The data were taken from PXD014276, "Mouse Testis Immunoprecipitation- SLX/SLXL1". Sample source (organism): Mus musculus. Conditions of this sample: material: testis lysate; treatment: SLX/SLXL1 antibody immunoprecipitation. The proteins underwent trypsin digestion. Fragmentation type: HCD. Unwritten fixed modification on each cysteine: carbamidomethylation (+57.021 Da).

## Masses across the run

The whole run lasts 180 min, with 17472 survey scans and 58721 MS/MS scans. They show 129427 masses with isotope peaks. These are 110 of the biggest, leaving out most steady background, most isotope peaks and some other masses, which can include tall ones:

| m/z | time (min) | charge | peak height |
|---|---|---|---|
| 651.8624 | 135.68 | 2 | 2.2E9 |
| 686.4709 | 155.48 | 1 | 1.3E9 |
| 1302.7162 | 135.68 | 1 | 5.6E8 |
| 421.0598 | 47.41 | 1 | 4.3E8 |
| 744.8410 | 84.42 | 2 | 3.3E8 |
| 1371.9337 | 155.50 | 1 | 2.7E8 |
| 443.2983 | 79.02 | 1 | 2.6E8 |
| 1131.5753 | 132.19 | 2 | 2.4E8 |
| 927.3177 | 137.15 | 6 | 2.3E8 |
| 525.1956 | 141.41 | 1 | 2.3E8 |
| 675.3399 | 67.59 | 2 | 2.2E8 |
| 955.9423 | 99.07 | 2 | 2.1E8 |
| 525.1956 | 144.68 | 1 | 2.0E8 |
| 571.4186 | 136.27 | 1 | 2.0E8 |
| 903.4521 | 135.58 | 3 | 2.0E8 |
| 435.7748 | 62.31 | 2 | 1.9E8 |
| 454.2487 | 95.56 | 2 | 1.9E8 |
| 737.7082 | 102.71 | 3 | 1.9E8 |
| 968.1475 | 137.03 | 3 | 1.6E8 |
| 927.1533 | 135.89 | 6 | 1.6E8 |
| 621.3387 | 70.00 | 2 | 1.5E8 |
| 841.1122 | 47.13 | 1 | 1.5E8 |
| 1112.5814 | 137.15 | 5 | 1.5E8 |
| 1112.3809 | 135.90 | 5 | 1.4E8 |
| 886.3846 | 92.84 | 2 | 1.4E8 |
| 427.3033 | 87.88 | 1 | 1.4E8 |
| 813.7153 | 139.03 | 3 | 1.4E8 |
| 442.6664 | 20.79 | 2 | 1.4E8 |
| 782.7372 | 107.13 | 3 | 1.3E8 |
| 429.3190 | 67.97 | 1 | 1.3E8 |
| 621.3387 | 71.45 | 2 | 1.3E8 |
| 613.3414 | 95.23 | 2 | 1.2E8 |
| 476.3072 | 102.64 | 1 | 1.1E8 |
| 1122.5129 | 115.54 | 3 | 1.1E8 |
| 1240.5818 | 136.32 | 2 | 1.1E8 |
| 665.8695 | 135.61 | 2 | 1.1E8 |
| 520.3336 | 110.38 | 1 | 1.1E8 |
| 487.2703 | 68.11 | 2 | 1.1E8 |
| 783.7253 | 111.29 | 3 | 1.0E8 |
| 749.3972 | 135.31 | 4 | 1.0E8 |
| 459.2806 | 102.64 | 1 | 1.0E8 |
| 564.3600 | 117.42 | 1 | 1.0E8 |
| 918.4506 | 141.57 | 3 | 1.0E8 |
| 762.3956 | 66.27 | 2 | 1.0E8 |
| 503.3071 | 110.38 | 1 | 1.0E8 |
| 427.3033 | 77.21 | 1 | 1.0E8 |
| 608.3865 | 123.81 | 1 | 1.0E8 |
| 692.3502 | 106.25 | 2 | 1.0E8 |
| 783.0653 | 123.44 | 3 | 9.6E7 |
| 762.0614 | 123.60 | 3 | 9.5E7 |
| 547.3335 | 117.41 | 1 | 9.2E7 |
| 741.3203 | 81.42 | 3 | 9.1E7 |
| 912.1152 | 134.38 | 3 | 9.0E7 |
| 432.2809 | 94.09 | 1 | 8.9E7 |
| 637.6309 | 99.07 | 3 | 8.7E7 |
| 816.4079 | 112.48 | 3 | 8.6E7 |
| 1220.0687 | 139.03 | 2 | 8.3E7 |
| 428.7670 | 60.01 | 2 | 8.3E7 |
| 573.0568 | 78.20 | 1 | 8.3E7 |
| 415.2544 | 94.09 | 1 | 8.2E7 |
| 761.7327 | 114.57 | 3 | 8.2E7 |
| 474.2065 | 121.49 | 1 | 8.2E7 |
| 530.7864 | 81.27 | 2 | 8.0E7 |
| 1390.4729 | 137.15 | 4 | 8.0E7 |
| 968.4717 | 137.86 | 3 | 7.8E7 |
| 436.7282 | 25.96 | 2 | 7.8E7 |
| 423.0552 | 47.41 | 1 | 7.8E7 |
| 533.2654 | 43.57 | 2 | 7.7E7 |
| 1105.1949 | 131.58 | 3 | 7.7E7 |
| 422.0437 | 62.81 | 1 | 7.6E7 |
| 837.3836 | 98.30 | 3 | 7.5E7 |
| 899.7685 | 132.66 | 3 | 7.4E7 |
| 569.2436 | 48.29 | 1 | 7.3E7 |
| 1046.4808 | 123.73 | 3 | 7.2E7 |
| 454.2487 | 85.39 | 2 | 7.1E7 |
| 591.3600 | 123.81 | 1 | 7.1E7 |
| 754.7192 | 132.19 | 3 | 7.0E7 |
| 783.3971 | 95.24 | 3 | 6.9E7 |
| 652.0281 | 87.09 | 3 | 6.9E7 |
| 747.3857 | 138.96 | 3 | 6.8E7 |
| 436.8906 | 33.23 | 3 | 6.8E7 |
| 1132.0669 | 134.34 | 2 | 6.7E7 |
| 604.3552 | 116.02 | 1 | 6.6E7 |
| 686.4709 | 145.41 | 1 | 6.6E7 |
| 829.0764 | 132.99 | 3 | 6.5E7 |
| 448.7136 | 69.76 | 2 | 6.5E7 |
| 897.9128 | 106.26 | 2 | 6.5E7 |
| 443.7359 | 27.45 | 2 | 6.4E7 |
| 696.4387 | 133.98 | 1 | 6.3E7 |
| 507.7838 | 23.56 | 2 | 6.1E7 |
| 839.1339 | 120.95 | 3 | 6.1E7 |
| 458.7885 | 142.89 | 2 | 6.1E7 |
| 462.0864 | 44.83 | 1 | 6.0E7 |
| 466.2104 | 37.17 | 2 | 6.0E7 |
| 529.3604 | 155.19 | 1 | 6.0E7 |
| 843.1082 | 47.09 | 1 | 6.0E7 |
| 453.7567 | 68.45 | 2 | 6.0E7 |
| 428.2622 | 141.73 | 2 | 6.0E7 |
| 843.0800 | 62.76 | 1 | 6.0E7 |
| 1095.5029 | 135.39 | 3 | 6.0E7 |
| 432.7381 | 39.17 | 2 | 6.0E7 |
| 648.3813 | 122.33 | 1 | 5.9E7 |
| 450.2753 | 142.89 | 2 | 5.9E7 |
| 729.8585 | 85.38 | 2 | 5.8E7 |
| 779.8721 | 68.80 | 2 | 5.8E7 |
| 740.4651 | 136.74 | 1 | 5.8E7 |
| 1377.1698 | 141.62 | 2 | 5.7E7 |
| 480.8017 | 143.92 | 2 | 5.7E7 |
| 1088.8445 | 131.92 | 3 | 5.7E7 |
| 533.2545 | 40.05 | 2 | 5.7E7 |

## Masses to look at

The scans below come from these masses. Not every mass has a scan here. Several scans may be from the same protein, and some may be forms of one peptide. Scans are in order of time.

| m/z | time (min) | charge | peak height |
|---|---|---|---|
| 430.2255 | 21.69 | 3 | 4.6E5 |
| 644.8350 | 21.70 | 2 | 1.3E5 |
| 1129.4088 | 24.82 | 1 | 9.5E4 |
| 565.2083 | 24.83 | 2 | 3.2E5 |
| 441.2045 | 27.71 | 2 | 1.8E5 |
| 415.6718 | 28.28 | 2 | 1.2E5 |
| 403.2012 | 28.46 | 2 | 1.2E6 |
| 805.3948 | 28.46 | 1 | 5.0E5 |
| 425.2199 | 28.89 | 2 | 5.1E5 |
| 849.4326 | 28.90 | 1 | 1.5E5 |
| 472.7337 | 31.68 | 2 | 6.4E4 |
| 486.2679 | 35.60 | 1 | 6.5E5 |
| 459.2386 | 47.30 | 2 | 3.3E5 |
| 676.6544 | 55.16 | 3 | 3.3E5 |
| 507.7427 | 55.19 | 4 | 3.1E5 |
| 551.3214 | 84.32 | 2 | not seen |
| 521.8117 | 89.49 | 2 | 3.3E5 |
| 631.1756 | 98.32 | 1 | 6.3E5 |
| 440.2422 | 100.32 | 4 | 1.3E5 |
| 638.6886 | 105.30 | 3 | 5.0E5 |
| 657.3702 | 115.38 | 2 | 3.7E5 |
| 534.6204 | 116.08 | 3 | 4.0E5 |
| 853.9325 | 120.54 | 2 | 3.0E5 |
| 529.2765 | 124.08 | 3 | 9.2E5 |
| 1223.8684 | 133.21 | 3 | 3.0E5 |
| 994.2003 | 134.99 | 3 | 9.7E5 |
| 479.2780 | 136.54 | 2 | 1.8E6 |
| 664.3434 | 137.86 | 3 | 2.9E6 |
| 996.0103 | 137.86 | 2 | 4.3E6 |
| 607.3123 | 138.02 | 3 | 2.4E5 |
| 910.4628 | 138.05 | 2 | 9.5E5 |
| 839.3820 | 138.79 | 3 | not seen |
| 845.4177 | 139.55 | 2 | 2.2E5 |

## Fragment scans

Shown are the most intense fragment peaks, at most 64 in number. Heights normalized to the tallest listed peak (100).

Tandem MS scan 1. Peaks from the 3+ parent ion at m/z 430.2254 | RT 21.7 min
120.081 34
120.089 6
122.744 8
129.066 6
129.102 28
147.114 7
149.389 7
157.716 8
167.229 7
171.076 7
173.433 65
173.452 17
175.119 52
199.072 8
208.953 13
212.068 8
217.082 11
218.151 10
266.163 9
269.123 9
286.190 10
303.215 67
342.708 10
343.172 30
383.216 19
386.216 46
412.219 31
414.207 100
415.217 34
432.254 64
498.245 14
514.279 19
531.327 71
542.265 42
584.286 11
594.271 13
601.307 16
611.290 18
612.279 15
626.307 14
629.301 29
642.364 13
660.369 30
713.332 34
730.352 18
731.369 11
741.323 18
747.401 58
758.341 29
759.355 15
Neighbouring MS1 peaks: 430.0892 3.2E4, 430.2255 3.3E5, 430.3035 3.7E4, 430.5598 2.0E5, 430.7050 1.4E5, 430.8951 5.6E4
Assignments: 175.119 -> y1+ +R; 303.215 -> y2+ +K; 432.254 -> y3+ +E; 531.327 -> y4+ +V; 266.163 -> y4++; 660.369 -> y5+ +E; 747.401 -> y6+ +S; 343.172 -> b3+ +REG; 414.207 -> b4+ +A; 542.265 -> b5+ +Q; 629.301 -> b6+ +S; 758.341 -> b7+ +E; 286.190 -> y2-NH3+; 642.364 -> y5-H2O+; 269.123 -> b2-NH3+; 611.290 -> b6-H2O+; 612.279 -> b6-NH3+; 741.323 -> b7-NH3+; 386.216 -> a4+; 601.307 -> a6+; 730.352 -> a7+; 129.066 -> GA internal; 199.072 -> SE-H2O internal; 217.082 -> SE internal
Interpretation: REGAQSEVEKR
ID confidence: very strong
Protein: ATPase family gene 2 protein homolog A (Afg2a, Q3UMC0)

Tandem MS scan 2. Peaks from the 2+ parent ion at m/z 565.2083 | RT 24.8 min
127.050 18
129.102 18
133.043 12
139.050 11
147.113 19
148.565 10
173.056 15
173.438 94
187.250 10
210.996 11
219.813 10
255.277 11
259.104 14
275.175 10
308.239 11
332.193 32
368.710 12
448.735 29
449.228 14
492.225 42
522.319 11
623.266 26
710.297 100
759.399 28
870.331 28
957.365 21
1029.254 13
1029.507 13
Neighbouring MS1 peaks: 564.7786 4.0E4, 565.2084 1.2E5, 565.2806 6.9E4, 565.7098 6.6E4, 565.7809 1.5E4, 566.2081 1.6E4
Assignments: 147.113 -> y1+ +K; 275.175 -> y2+ +Q; 332.193 -> y3+ +G; 492.225 -> y4+ +C; 623.266 -> y5+ +M; 710.297 -> y6+ +S; 870.331 -> y7+ +C; 957.365 -> y8+ +S; 173.056 -> b2+ +GD; 129.102 -> y1-H2O+; 133.043 -> imm. C(cam)
Interpretation: GDSCSMCGQK
ID confidence: very strong
Protein: GLIPR1-like protein 1 (Glipr1l1, Q9DAG6)

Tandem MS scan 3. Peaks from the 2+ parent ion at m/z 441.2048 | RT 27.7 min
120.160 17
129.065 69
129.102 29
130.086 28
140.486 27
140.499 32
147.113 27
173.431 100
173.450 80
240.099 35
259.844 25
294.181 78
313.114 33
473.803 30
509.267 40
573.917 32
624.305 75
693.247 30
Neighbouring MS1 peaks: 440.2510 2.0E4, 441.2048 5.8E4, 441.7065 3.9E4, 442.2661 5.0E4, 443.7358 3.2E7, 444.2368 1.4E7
Assignments: 147.113 -> y1+ +K; 294.181 -> y2+ +F; 509.267 -> y4+ +SQ; 624.305 -> y5+ +D; 129.102 -> y1-H2O+; 130.086 -> y1-NH3+; 240.099 -> b2-H2O+
Interpretation: EQDSQFK
ID confidence: very strong
Protein: ATPase family gene 2 protein homolog A (Afg2a, Q3UMC0)

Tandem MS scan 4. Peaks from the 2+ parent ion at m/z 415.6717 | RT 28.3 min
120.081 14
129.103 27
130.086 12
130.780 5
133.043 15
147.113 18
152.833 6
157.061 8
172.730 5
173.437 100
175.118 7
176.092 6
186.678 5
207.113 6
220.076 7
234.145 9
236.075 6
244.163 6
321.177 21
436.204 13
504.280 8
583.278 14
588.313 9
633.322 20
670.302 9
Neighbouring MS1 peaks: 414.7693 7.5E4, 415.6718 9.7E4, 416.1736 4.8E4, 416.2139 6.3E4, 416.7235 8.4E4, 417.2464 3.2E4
Assignments: 147.113 -> y1+ +K; 234.145 -> y2+ +S; 321.177 -> y3+ +S; 436.204 -> y4+ +D; 583.278 -> y5+ +F; 670.302 -> y6+ +S; 129.103 -> y1-H2O+; 130.086 -> y1-NH3+; 133.043 -> a1+; 220.076 -> a2+; 120.081 -> imm. F
Interpretation: CSFDSSK
ID confidence: very strong
Protein: ATPase family gene 2 protein homolog A (Afg2a, Q3UMC0)

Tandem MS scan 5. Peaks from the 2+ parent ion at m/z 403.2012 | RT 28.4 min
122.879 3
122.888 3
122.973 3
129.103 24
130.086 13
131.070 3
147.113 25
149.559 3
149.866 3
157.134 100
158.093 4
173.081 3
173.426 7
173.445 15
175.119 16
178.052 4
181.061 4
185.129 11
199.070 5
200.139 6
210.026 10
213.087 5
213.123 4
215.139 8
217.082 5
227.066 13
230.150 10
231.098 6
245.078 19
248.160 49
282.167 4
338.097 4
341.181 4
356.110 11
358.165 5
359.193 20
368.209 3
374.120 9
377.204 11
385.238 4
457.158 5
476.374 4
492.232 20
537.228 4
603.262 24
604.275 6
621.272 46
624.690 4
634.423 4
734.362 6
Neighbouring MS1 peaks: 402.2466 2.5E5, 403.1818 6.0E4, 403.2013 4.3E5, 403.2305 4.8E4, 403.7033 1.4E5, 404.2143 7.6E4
Assignments: 147.113 -> y1+ +K; 248.160 -> y2+ +T; 377.204 -> y3+ +E; 492.232 -> y4+ +D; 621.272 -> y5+ +E; 734.362 -> y6+ +L; 185.129 -> b2+ +AL; 129.103 -> y1-H2O+; 130.086 -> y1-NH3+; 230.150 -> y2-H2O+; 359.193 -> y3-H2O+; 603.262 -> y5-H2O+; 157.134 -> a2+; 213.087 -> ET-H2O internal; 217.082 -> ED-CO internal; 227.066 -> ED-H2O internal; 231.098 -> ET internal; 245.078 -> ED internal; 356.110 -> EDE-H2O internal; 358.165 -> LED internal; 374.120 -> EDE internal
Interpretation: ALEDETK
ID confidence: very strong
Protein: Myosin-10 (Myh10, Q61879)

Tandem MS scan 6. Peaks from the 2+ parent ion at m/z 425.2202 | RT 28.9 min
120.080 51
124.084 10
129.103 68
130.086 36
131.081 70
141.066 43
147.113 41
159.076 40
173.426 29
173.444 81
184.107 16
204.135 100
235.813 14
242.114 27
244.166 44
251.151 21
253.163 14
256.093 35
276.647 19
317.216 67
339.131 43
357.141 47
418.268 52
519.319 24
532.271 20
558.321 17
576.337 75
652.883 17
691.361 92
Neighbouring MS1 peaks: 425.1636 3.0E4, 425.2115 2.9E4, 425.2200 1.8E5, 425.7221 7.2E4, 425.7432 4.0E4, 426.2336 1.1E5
Assignments: 147.113 -> y1+ +K; 204.135 -> y2+ +G; 317.216 -> y3+ +L; 418.268 -> y4+ +T; 519.319 -> y5+ +T; 576.337 -> y6+ +G; 691.361 -> y7+ +D; 159.076 -> b2+ +GT; 129.103 -> y1-H2O+; 130.086 -> y1-NH3+; 251.151 -> y5-H2O++; 558.321 -> y6-H2O+; 141.066 -> b2-H2O+; 256.093 -> b3-H2O+; 131.081 -> a2+
Interpretation: GTDGTTLGK
ID confidence: very strong
Protein: ATPase family gene 2 protein homolog A (Afg2a, Q3UMC0)

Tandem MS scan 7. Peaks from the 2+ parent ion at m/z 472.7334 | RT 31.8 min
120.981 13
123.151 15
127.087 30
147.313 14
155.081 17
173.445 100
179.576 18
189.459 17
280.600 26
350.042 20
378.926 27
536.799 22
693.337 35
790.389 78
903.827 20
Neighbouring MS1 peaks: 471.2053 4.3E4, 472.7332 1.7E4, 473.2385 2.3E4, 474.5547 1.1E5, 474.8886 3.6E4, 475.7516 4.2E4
Assignments: 693.337 -> y5+; 790.389 -> y6+ +P; 155.081 -> b2+ +GP; 127.087 -> a2+
Interpretation: GPPFNQER
ID confidence: strong
Protein: Protein PRRC2C (Prrc2c, Q3TLH4)

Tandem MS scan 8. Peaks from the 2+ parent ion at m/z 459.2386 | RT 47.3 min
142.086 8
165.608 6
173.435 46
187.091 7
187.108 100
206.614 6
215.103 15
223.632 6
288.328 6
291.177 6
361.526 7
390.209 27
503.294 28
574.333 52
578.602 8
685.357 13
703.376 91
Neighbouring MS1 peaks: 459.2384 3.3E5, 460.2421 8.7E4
Assignments: 390.209 -> y3+ +SQR; 503.294 -> y4+ +L; 574.333 -> y5+ +A; 703.376 -> y6+ +E; 215.103 -> b2+ +DV; 685.357 -> y6-H2O+; 187.108 -> a2+
Interpretation: DVEALSQR
ID confidence: very strong
Protein: Myosin-10 (Myh10, Q61879)

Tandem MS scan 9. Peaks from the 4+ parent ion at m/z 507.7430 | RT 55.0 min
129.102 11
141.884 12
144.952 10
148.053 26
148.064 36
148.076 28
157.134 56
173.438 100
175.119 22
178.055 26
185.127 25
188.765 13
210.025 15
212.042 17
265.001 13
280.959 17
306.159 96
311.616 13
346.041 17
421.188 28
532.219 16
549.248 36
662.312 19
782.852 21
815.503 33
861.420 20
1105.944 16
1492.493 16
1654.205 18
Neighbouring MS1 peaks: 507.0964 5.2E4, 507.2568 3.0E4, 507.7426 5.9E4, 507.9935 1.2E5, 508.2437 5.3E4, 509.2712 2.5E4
Assignments: 175.119 -> y1+ +R; 306.159 -> y2+ +M; 421.188 -> y3+ +D; 549.248 -> y4+ +Q; 861.420 -> y7+ +AQI; 185.127 -> b2+ +AL; 532.219 -> y4-NH3+; 157.134 -> a2+
Interpretation: ALEDETKNHEAQIQDMR
ID confidence: strong
Protein: Myosin-10 (Myh10, Q61879)

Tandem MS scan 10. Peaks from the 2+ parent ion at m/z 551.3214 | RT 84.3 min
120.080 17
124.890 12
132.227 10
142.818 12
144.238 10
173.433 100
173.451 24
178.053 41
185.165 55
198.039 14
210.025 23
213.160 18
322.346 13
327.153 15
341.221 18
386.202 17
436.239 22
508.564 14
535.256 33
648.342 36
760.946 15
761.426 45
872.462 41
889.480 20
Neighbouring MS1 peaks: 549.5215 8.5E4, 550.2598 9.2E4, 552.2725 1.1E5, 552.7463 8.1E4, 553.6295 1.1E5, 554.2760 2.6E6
Assignments: 535.256 -> y4+; 648.342 -> y5+ +L; 761.426 -> y6+ +L; 889.480 -> y7+ +Q; 213.160 -> b2+ +IV; 341.221 -> b3+ +Q; 386.202 -> y3-H2O+; 872.462 -> y7-NH3+; 436.239 -> y7-H2O++; 185.165 -> a2+
Interpretation: IVQLLMQEK
ID confidence: very strong
Protein: 3 beta-hydroxysteroid dehydrogenase/Delta 5-->4-isomerase type 6 (Hsd3b6, O35469)

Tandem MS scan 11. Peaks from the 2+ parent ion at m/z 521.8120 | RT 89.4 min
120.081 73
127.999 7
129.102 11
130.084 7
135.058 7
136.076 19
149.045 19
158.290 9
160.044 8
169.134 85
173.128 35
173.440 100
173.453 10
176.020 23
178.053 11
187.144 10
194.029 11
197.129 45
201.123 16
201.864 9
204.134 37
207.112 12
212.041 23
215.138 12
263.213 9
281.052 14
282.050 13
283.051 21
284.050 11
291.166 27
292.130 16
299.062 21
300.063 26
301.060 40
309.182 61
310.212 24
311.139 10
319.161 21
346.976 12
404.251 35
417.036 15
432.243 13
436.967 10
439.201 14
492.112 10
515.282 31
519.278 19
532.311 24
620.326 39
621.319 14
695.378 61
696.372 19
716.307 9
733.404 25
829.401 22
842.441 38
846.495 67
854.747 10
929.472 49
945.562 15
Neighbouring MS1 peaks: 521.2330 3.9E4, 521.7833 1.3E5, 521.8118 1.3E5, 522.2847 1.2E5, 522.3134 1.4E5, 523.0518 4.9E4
Assignments: 204.134 -> y2+ +GK; 319.161 -> y3+ +D; 432.243 -> y4+ +L; 519.278 -> y5+ +S; 620.326 -> y6+ +T; 733.404 -> y7+ +L; 846.495 -> y8+ +L; 945.562 -> y9+ +V; 197.129 -> b2+ +PV; 310.212 -> b3+ +L; 129.102 -> y1-H2O+; 130.084 -> y1-NH3+; 169.134 -> a2+
Interpretation: PVLLTSLDGK
ID confidence: very strong
Protein: ATPase family gene 2 protein homolog A (Afg2a, Q3UMC0)

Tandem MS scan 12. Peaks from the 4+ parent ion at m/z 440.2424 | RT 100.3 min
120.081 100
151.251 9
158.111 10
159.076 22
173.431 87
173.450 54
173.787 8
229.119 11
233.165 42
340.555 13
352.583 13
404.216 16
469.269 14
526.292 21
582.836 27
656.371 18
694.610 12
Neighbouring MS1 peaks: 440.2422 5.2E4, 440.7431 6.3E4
Assignments: 469.269 -> y7++; 526.292 -> y8++ +N; 582.836 -> y9++ +L; 656.371 -> y10++ +F; 404.216 -> y6-NH3++; 233.165 -> a2+; 229.119 -> ID internal; 120.081 -> imm. F
Interpretation: FIDAFLNIHNELRR
ID confidence: strong
Protein: GLIPR1-like protein 1 (Glipr1l1, Q9DAG6)

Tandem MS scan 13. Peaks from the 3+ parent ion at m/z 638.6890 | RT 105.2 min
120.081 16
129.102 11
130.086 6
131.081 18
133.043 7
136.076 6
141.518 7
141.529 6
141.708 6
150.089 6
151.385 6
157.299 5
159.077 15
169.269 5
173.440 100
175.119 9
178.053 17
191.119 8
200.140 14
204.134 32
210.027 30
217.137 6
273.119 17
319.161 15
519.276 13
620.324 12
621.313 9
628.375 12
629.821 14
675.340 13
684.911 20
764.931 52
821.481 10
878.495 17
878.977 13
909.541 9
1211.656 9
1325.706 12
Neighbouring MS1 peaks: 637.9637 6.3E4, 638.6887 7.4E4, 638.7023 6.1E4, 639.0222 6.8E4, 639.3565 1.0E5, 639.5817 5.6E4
Relative to scan 11, this peptide measures about 871.44 Da heavier. Shared peaks include scan 11's y2+, y3+, y5+ and y6+.
Assignments: 204.134 -> y2+ +GK; 319.161 -> y3+ +D; 519.276 -> y5+ +SL; 620.324 -> y6+ +T; 628.375 -> y12++; 684.911 -> y13++ +I; 764.931 -> y14++ +C; 821.481 -> y15++ +I; 878.495 -> y16++ +N; 159.077 -> b2+ +SA; 273.119 -> b3+ +N; 129.102 -> y1-H2O+; 130.086 -> y1-NH3+; 131.081 -> a2+; 133.043 -> imm. C(cam)
Interpretation: SANICIGRPVLLTSLDGK
ID confidence: very strong
Protein: ATPase family gene 2 protein homolog A (Afg2a, Q3UMC0)

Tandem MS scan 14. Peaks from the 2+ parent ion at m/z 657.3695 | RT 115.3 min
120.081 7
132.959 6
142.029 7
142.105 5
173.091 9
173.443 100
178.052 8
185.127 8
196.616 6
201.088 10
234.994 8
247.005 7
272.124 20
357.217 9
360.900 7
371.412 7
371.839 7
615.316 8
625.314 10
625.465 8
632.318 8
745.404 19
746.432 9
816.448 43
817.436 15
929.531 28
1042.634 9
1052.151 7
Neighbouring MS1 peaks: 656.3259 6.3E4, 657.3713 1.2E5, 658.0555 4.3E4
Assignments: 632.318 -> y5+; 745.404 -> y6+ +L; 816.448 -> y7+ +A; 929.531 -> y8+ +L; 201.088 -> b2+ +EA; 272.124 -> b3+ +A; 357.217 -> y3-NH3+; 173.091 -> a2+
Interpretation: EAALLALEENIK
ID confidence: very strong
Protein: ATPase family gene 2 protein homolog A (Afg2a, Q3UMC0)

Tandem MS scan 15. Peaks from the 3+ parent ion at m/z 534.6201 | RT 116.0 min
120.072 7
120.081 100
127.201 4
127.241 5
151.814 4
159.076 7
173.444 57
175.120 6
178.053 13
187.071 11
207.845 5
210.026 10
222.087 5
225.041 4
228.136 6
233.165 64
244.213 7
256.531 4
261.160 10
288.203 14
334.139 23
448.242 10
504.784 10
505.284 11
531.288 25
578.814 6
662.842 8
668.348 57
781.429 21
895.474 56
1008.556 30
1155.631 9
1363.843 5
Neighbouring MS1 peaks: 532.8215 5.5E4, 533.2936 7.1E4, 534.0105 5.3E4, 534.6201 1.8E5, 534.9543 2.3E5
Assignments: 175.120 -> y1+ +R; 288.203 -> y2+ +L; 531.288 -> y4+ +NE; 668.348 -> y5+ +H; 781.429 -> y6+ +I; 895.474 -> y7+ +N; 448.242 -> y7++; 1008.556 -> y8+ +L; 504.784 -> y8++; 1155.631 -> y9+ +F; 261.160 -> b2+ +FI; 662.842 -> y11-NH3++; 233.165 -> a2+; 159.076 -> DA-CO internal; 187.071 -> DA internal; 228.136 -> LN internal; 334.139 -> DAF internal; 120.081 -> imm. F; 505.284 -> y8++ isotope
Interpretation: FIDAFLNIHNELR
ID confidence: very strong
Protein: GLIPR1-like protein 1 (Glipr1l1, Q9DAG6)

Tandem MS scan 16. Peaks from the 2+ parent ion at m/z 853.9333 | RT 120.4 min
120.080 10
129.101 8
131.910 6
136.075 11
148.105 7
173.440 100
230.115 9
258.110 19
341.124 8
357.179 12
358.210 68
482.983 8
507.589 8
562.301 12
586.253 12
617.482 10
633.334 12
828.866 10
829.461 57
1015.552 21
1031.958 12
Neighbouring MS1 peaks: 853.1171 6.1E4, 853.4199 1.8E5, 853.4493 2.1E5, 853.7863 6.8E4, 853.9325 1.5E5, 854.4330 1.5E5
Assignments: 358.210 -> y4+; 562.301 -> y6+ +GF; 633.334 -> y7+ +A; 829.461 -> y9+ +PV; 258.110 -> b2+ +QE; 357.179 -> b3+ +V; 129.101 -> y1-H2O+; 230.115 -> a2+; 120.080 -> imm. F; 136.075 -> imm. Y
Interpretation: QEVYTAWPVAGFPGGK
ID confidence: strong
Protein: ATPase family gene 2 protein homolog A (Afg2a, Q3UMC0)

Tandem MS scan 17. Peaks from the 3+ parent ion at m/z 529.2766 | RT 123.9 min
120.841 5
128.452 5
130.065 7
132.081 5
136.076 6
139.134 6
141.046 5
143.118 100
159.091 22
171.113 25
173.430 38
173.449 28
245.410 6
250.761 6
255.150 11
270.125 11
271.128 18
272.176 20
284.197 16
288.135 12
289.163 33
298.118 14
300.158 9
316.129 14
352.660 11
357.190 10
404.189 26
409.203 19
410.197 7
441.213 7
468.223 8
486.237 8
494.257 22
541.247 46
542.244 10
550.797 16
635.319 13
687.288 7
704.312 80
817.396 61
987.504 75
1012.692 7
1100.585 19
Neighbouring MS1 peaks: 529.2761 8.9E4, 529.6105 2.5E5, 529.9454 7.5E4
Assignments: 987.504 -> y8+; 494.257 -> y8++; 300.158 -> b3+ +DLA; 817.396 -> b8+; 635.319 -> y11-NH3++
Interpretation: DLADIAAFFRSGFR
ID confidence: weak
Protein: Triple functional domain protein (Trio, Q0KL02), if the peptide is right

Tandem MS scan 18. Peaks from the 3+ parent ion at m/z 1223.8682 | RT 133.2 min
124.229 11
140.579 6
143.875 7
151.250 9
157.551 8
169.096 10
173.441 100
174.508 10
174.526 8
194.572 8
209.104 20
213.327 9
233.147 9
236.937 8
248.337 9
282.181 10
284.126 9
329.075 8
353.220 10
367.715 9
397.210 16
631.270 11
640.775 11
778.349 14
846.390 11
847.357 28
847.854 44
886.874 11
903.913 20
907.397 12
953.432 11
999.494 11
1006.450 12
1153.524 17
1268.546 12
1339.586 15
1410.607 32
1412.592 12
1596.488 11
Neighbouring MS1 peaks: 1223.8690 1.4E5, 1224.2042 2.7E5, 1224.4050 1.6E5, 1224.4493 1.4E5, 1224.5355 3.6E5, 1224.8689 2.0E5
Assignments: none
Interpretation: not identified

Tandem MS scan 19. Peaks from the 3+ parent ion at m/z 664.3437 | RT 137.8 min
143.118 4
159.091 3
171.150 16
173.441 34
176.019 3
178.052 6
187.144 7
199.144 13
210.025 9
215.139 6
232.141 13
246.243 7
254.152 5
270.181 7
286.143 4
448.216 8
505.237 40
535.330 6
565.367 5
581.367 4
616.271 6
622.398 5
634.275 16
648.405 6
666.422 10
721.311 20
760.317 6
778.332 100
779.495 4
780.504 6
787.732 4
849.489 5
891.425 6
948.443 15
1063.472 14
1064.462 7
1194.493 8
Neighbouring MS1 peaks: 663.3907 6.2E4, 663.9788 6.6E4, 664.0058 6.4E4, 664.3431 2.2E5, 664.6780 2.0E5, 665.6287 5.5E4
Assignments: 232.141 -> y2+ +GR; 448.216 -> y4+ +SE; 505.237 -> y5+ +G; 634.275 -> y6+ +E; 721.311 -> y7+ +S; 778.332 -> y8+ +G; 891.425 -> y9+ +I; 948.443 -> y10+ +G; 1063.472 -> y11+ +D; 1194.493 -> y12+ +M; 199.144 -> b2+ +VV; 270.181 -> b3+ +A; 616.271 -> y6-H2O+; 760.317 -> y8-H2O+; 565.367 -> b6-H2O+; 666.422 -> b7-H2O+; 779.495 -> b8-H2O+; 171.150 -> a2+; 187.144 -> LT-CO internal; 215.139 -> LT internal
Interpretation: VVASLLTLMDGIGSEGSEGR
ID confidence: very strong
Protein: ATPase family gene 2 protein homolog A (Afg2a, Q3UMC0)

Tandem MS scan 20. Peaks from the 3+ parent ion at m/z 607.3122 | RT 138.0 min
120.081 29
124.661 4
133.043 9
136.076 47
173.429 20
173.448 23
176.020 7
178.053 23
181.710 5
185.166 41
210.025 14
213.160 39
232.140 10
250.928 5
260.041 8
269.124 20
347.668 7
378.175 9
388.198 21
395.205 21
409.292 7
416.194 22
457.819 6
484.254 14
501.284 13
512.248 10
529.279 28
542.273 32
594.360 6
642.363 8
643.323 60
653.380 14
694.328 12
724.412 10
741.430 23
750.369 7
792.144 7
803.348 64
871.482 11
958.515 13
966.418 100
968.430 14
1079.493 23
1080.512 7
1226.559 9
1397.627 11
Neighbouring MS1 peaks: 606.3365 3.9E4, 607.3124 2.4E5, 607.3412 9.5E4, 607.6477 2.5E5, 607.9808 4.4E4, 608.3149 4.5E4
Assignments: 232.140 -> y2+ +GR; 395.205 -> y3+ +Y; 542.273 -> y4+ +F; 643.323 -> y5+ +T; 803.348 -> y6+ +C; 966.418 -> y7+ +Y; 1079.493 -> y8+ +L; 1226.559 -> y9+ +F; 1397.627 -> y11+ +GN; 213.160 -> b2+ +IV; 594.360 -> b6+; 741.430 -> b7+ +F; 378.175 -> y3-NH3+; 724.412 -> b7-NH3+; 185.166 -> a2+; 269.124 -> PGN internal; 416.194 -> PGNF internal; 529.279 -> PGNFL internal; 120.081 -> imm. F; 133.043 -> imm. C(cam); 136.076 -> imm. Y
Interpretation: IVLPGNFLYCTFYGR
ID confidence: very strong
Protein: ATPase family gene 2 protein homolog A (Afg2a, Q3UMC0)

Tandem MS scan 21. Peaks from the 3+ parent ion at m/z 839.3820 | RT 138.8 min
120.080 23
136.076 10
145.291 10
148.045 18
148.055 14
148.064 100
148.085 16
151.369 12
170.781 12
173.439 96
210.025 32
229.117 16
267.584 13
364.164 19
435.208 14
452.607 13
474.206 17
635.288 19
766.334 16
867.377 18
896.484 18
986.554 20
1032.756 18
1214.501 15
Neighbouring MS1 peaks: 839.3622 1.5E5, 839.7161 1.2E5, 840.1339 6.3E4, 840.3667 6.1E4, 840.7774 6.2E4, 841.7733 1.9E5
Assignments: 364.164 -> y3+ +CGK; 435.208 -> y4+ +A; 635.288 -> y6+ +EA; 766.334 -> y7+ +M; 867.377 -> y8+ +T; 1214.501 -> y11+ +TDM; 896.484 -> b9+; 120.080 -> imm. F
Interpretation: AALAQLQEAFQMTDMTMEAACGK
ID confidence: strong
Protein: Perilipin-4 (Plin4, O88492)

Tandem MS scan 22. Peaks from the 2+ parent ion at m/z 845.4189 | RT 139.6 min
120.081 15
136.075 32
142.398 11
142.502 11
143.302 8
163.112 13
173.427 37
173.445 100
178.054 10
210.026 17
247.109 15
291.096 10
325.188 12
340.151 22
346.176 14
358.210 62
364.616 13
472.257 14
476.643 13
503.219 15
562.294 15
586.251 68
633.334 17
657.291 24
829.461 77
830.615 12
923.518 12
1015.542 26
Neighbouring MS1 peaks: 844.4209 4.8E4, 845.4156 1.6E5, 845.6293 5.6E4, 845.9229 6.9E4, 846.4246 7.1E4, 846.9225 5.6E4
Relative to scan 16, this peptide measures about 17.03 Da lighter. Recurring here: scan 16's y4+, y6+, y7+ and y9+. Shifted by that mass: that scan's b3+ to 340.151.
Assignments: 358.210 -> y4+; 562.294 -> y6+ +GF; 633.334 -> y7+ +A; 829.461 -> y9+ +PV; 1015.542 -> y10+ +W; 340.151 -> b3+ +(pyro)-QEV; 503.219 -> b4+ +Y; 586.251 -> b5-H2O+; 657.291 -> b6-H2O+; 325.188 -> PVAG internal; 472.257 -> PVAGF internal; 120.081 -> imm. F; 136.075 -> imm. Y
Interpretation: (pyro)-QEVYTAWPVAGFPGGK
ID confidence: strong
Protein: ATPase family gene 2 protein homolog A (Afg2a, Q3UMC0)

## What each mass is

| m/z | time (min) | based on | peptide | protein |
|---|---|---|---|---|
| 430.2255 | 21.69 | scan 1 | REGAQSEVEKR | Afg2a |
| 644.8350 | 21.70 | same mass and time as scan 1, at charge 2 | REGAQSEVEKR | Afg2a |
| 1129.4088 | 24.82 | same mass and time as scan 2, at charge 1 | GDSCSMCGQK | Glipr1l1 |
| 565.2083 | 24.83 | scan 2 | GDSCSMCGQK | Glipr1l1 |
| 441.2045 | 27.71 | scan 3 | EQDSQFK | Afg2a |
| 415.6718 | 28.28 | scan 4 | CSFDSSK | Afg2a |
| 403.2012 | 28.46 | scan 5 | ALEDETK | Myh10 |
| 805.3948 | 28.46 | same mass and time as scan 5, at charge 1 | ALEDETK | Myh10 |
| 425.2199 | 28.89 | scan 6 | GTDGTTLGK | Afg2a |
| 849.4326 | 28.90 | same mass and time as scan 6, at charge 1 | GTDGTTLGK | Afg2a |
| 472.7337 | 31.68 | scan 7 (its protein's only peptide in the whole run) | GPPFNQER | Prrc2c (rests on one peptide) |
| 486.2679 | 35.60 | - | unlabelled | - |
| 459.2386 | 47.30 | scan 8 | DVEALSQR | Myh10 |
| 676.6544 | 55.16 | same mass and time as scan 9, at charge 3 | ALEDETKNHEAQIQDMR | Myh10 |
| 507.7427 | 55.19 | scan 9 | ALEDETKNHEAQIQDMR | Myh10 |
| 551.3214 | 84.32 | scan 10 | IVQLLMQEK | Hsd3b6 |
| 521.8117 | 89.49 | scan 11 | PVLLTSLDGK | Afg2a |
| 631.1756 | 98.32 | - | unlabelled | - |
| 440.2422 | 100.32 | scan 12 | FIDAFLNIHNELRR | Glipr1l1 |
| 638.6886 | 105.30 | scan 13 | SANICIGRPVLLTSLDGK | Afg2a |
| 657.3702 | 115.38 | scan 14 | EAALLALEENIK | Afg2a |
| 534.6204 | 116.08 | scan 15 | FIDAFLNIHNELR | Glipr1l1 |
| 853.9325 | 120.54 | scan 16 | QEVYTAWPVAGFPGGK | Afg2a |
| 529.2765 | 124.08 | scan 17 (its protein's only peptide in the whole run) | DLADIAAFFRSGFR (uncertain) | Trio, if the peptide is right (rests on one peptide) |
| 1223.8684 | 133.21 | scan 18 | unlabelled | - |
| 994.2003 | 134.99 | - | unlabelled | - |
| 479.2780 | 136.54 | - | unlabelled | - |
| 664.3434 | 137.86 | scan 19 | VVASLLTLMDGIGSEGSEGR | Afg2a |
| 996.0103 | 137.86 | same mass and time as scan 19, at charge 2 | VVASLLTLMDGIGSEGSEGR | Afg2a |
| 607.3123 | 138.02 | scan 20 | IVLPGNFLYCTFYGR | Afg2a |
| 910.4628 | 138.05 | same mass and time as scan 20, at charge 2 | IVLPGNFLYCTFYGR | Afg2a |
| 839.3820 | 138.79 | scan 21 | AALAQLQEAFQMTDMTMEAACGK | Plin4 |
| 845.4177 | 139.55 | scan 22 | (pyro)-QEVYTAWPVAGFPGGK | Afg2a |

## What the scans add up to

- Scans 1, 3, 4, 6, 11, 13, 14, 16, 19, 20 and 22: 10 peptides of ATPase family gene 2 protein homolog A (Afg2a, Q3UMC0). These scans cover residues 76-109, 171-185, 196-204, 290-296, 343-349, 462-492 and 842-853 of its 893 residues.
- Scans 2, 12 and 15: 3 peptides of GLIPR1-like protein 1 (Glipr1l1, Q9DAG6). These scans cover residues 41-54 and 193-202 of its 236 residues.
- Scans 5, 8 and 9: 3 peptides of Myosin-10 (Myh10, Q61879). These scans cover residues 1182-1198 and 1400-1407 of its 1976 residues.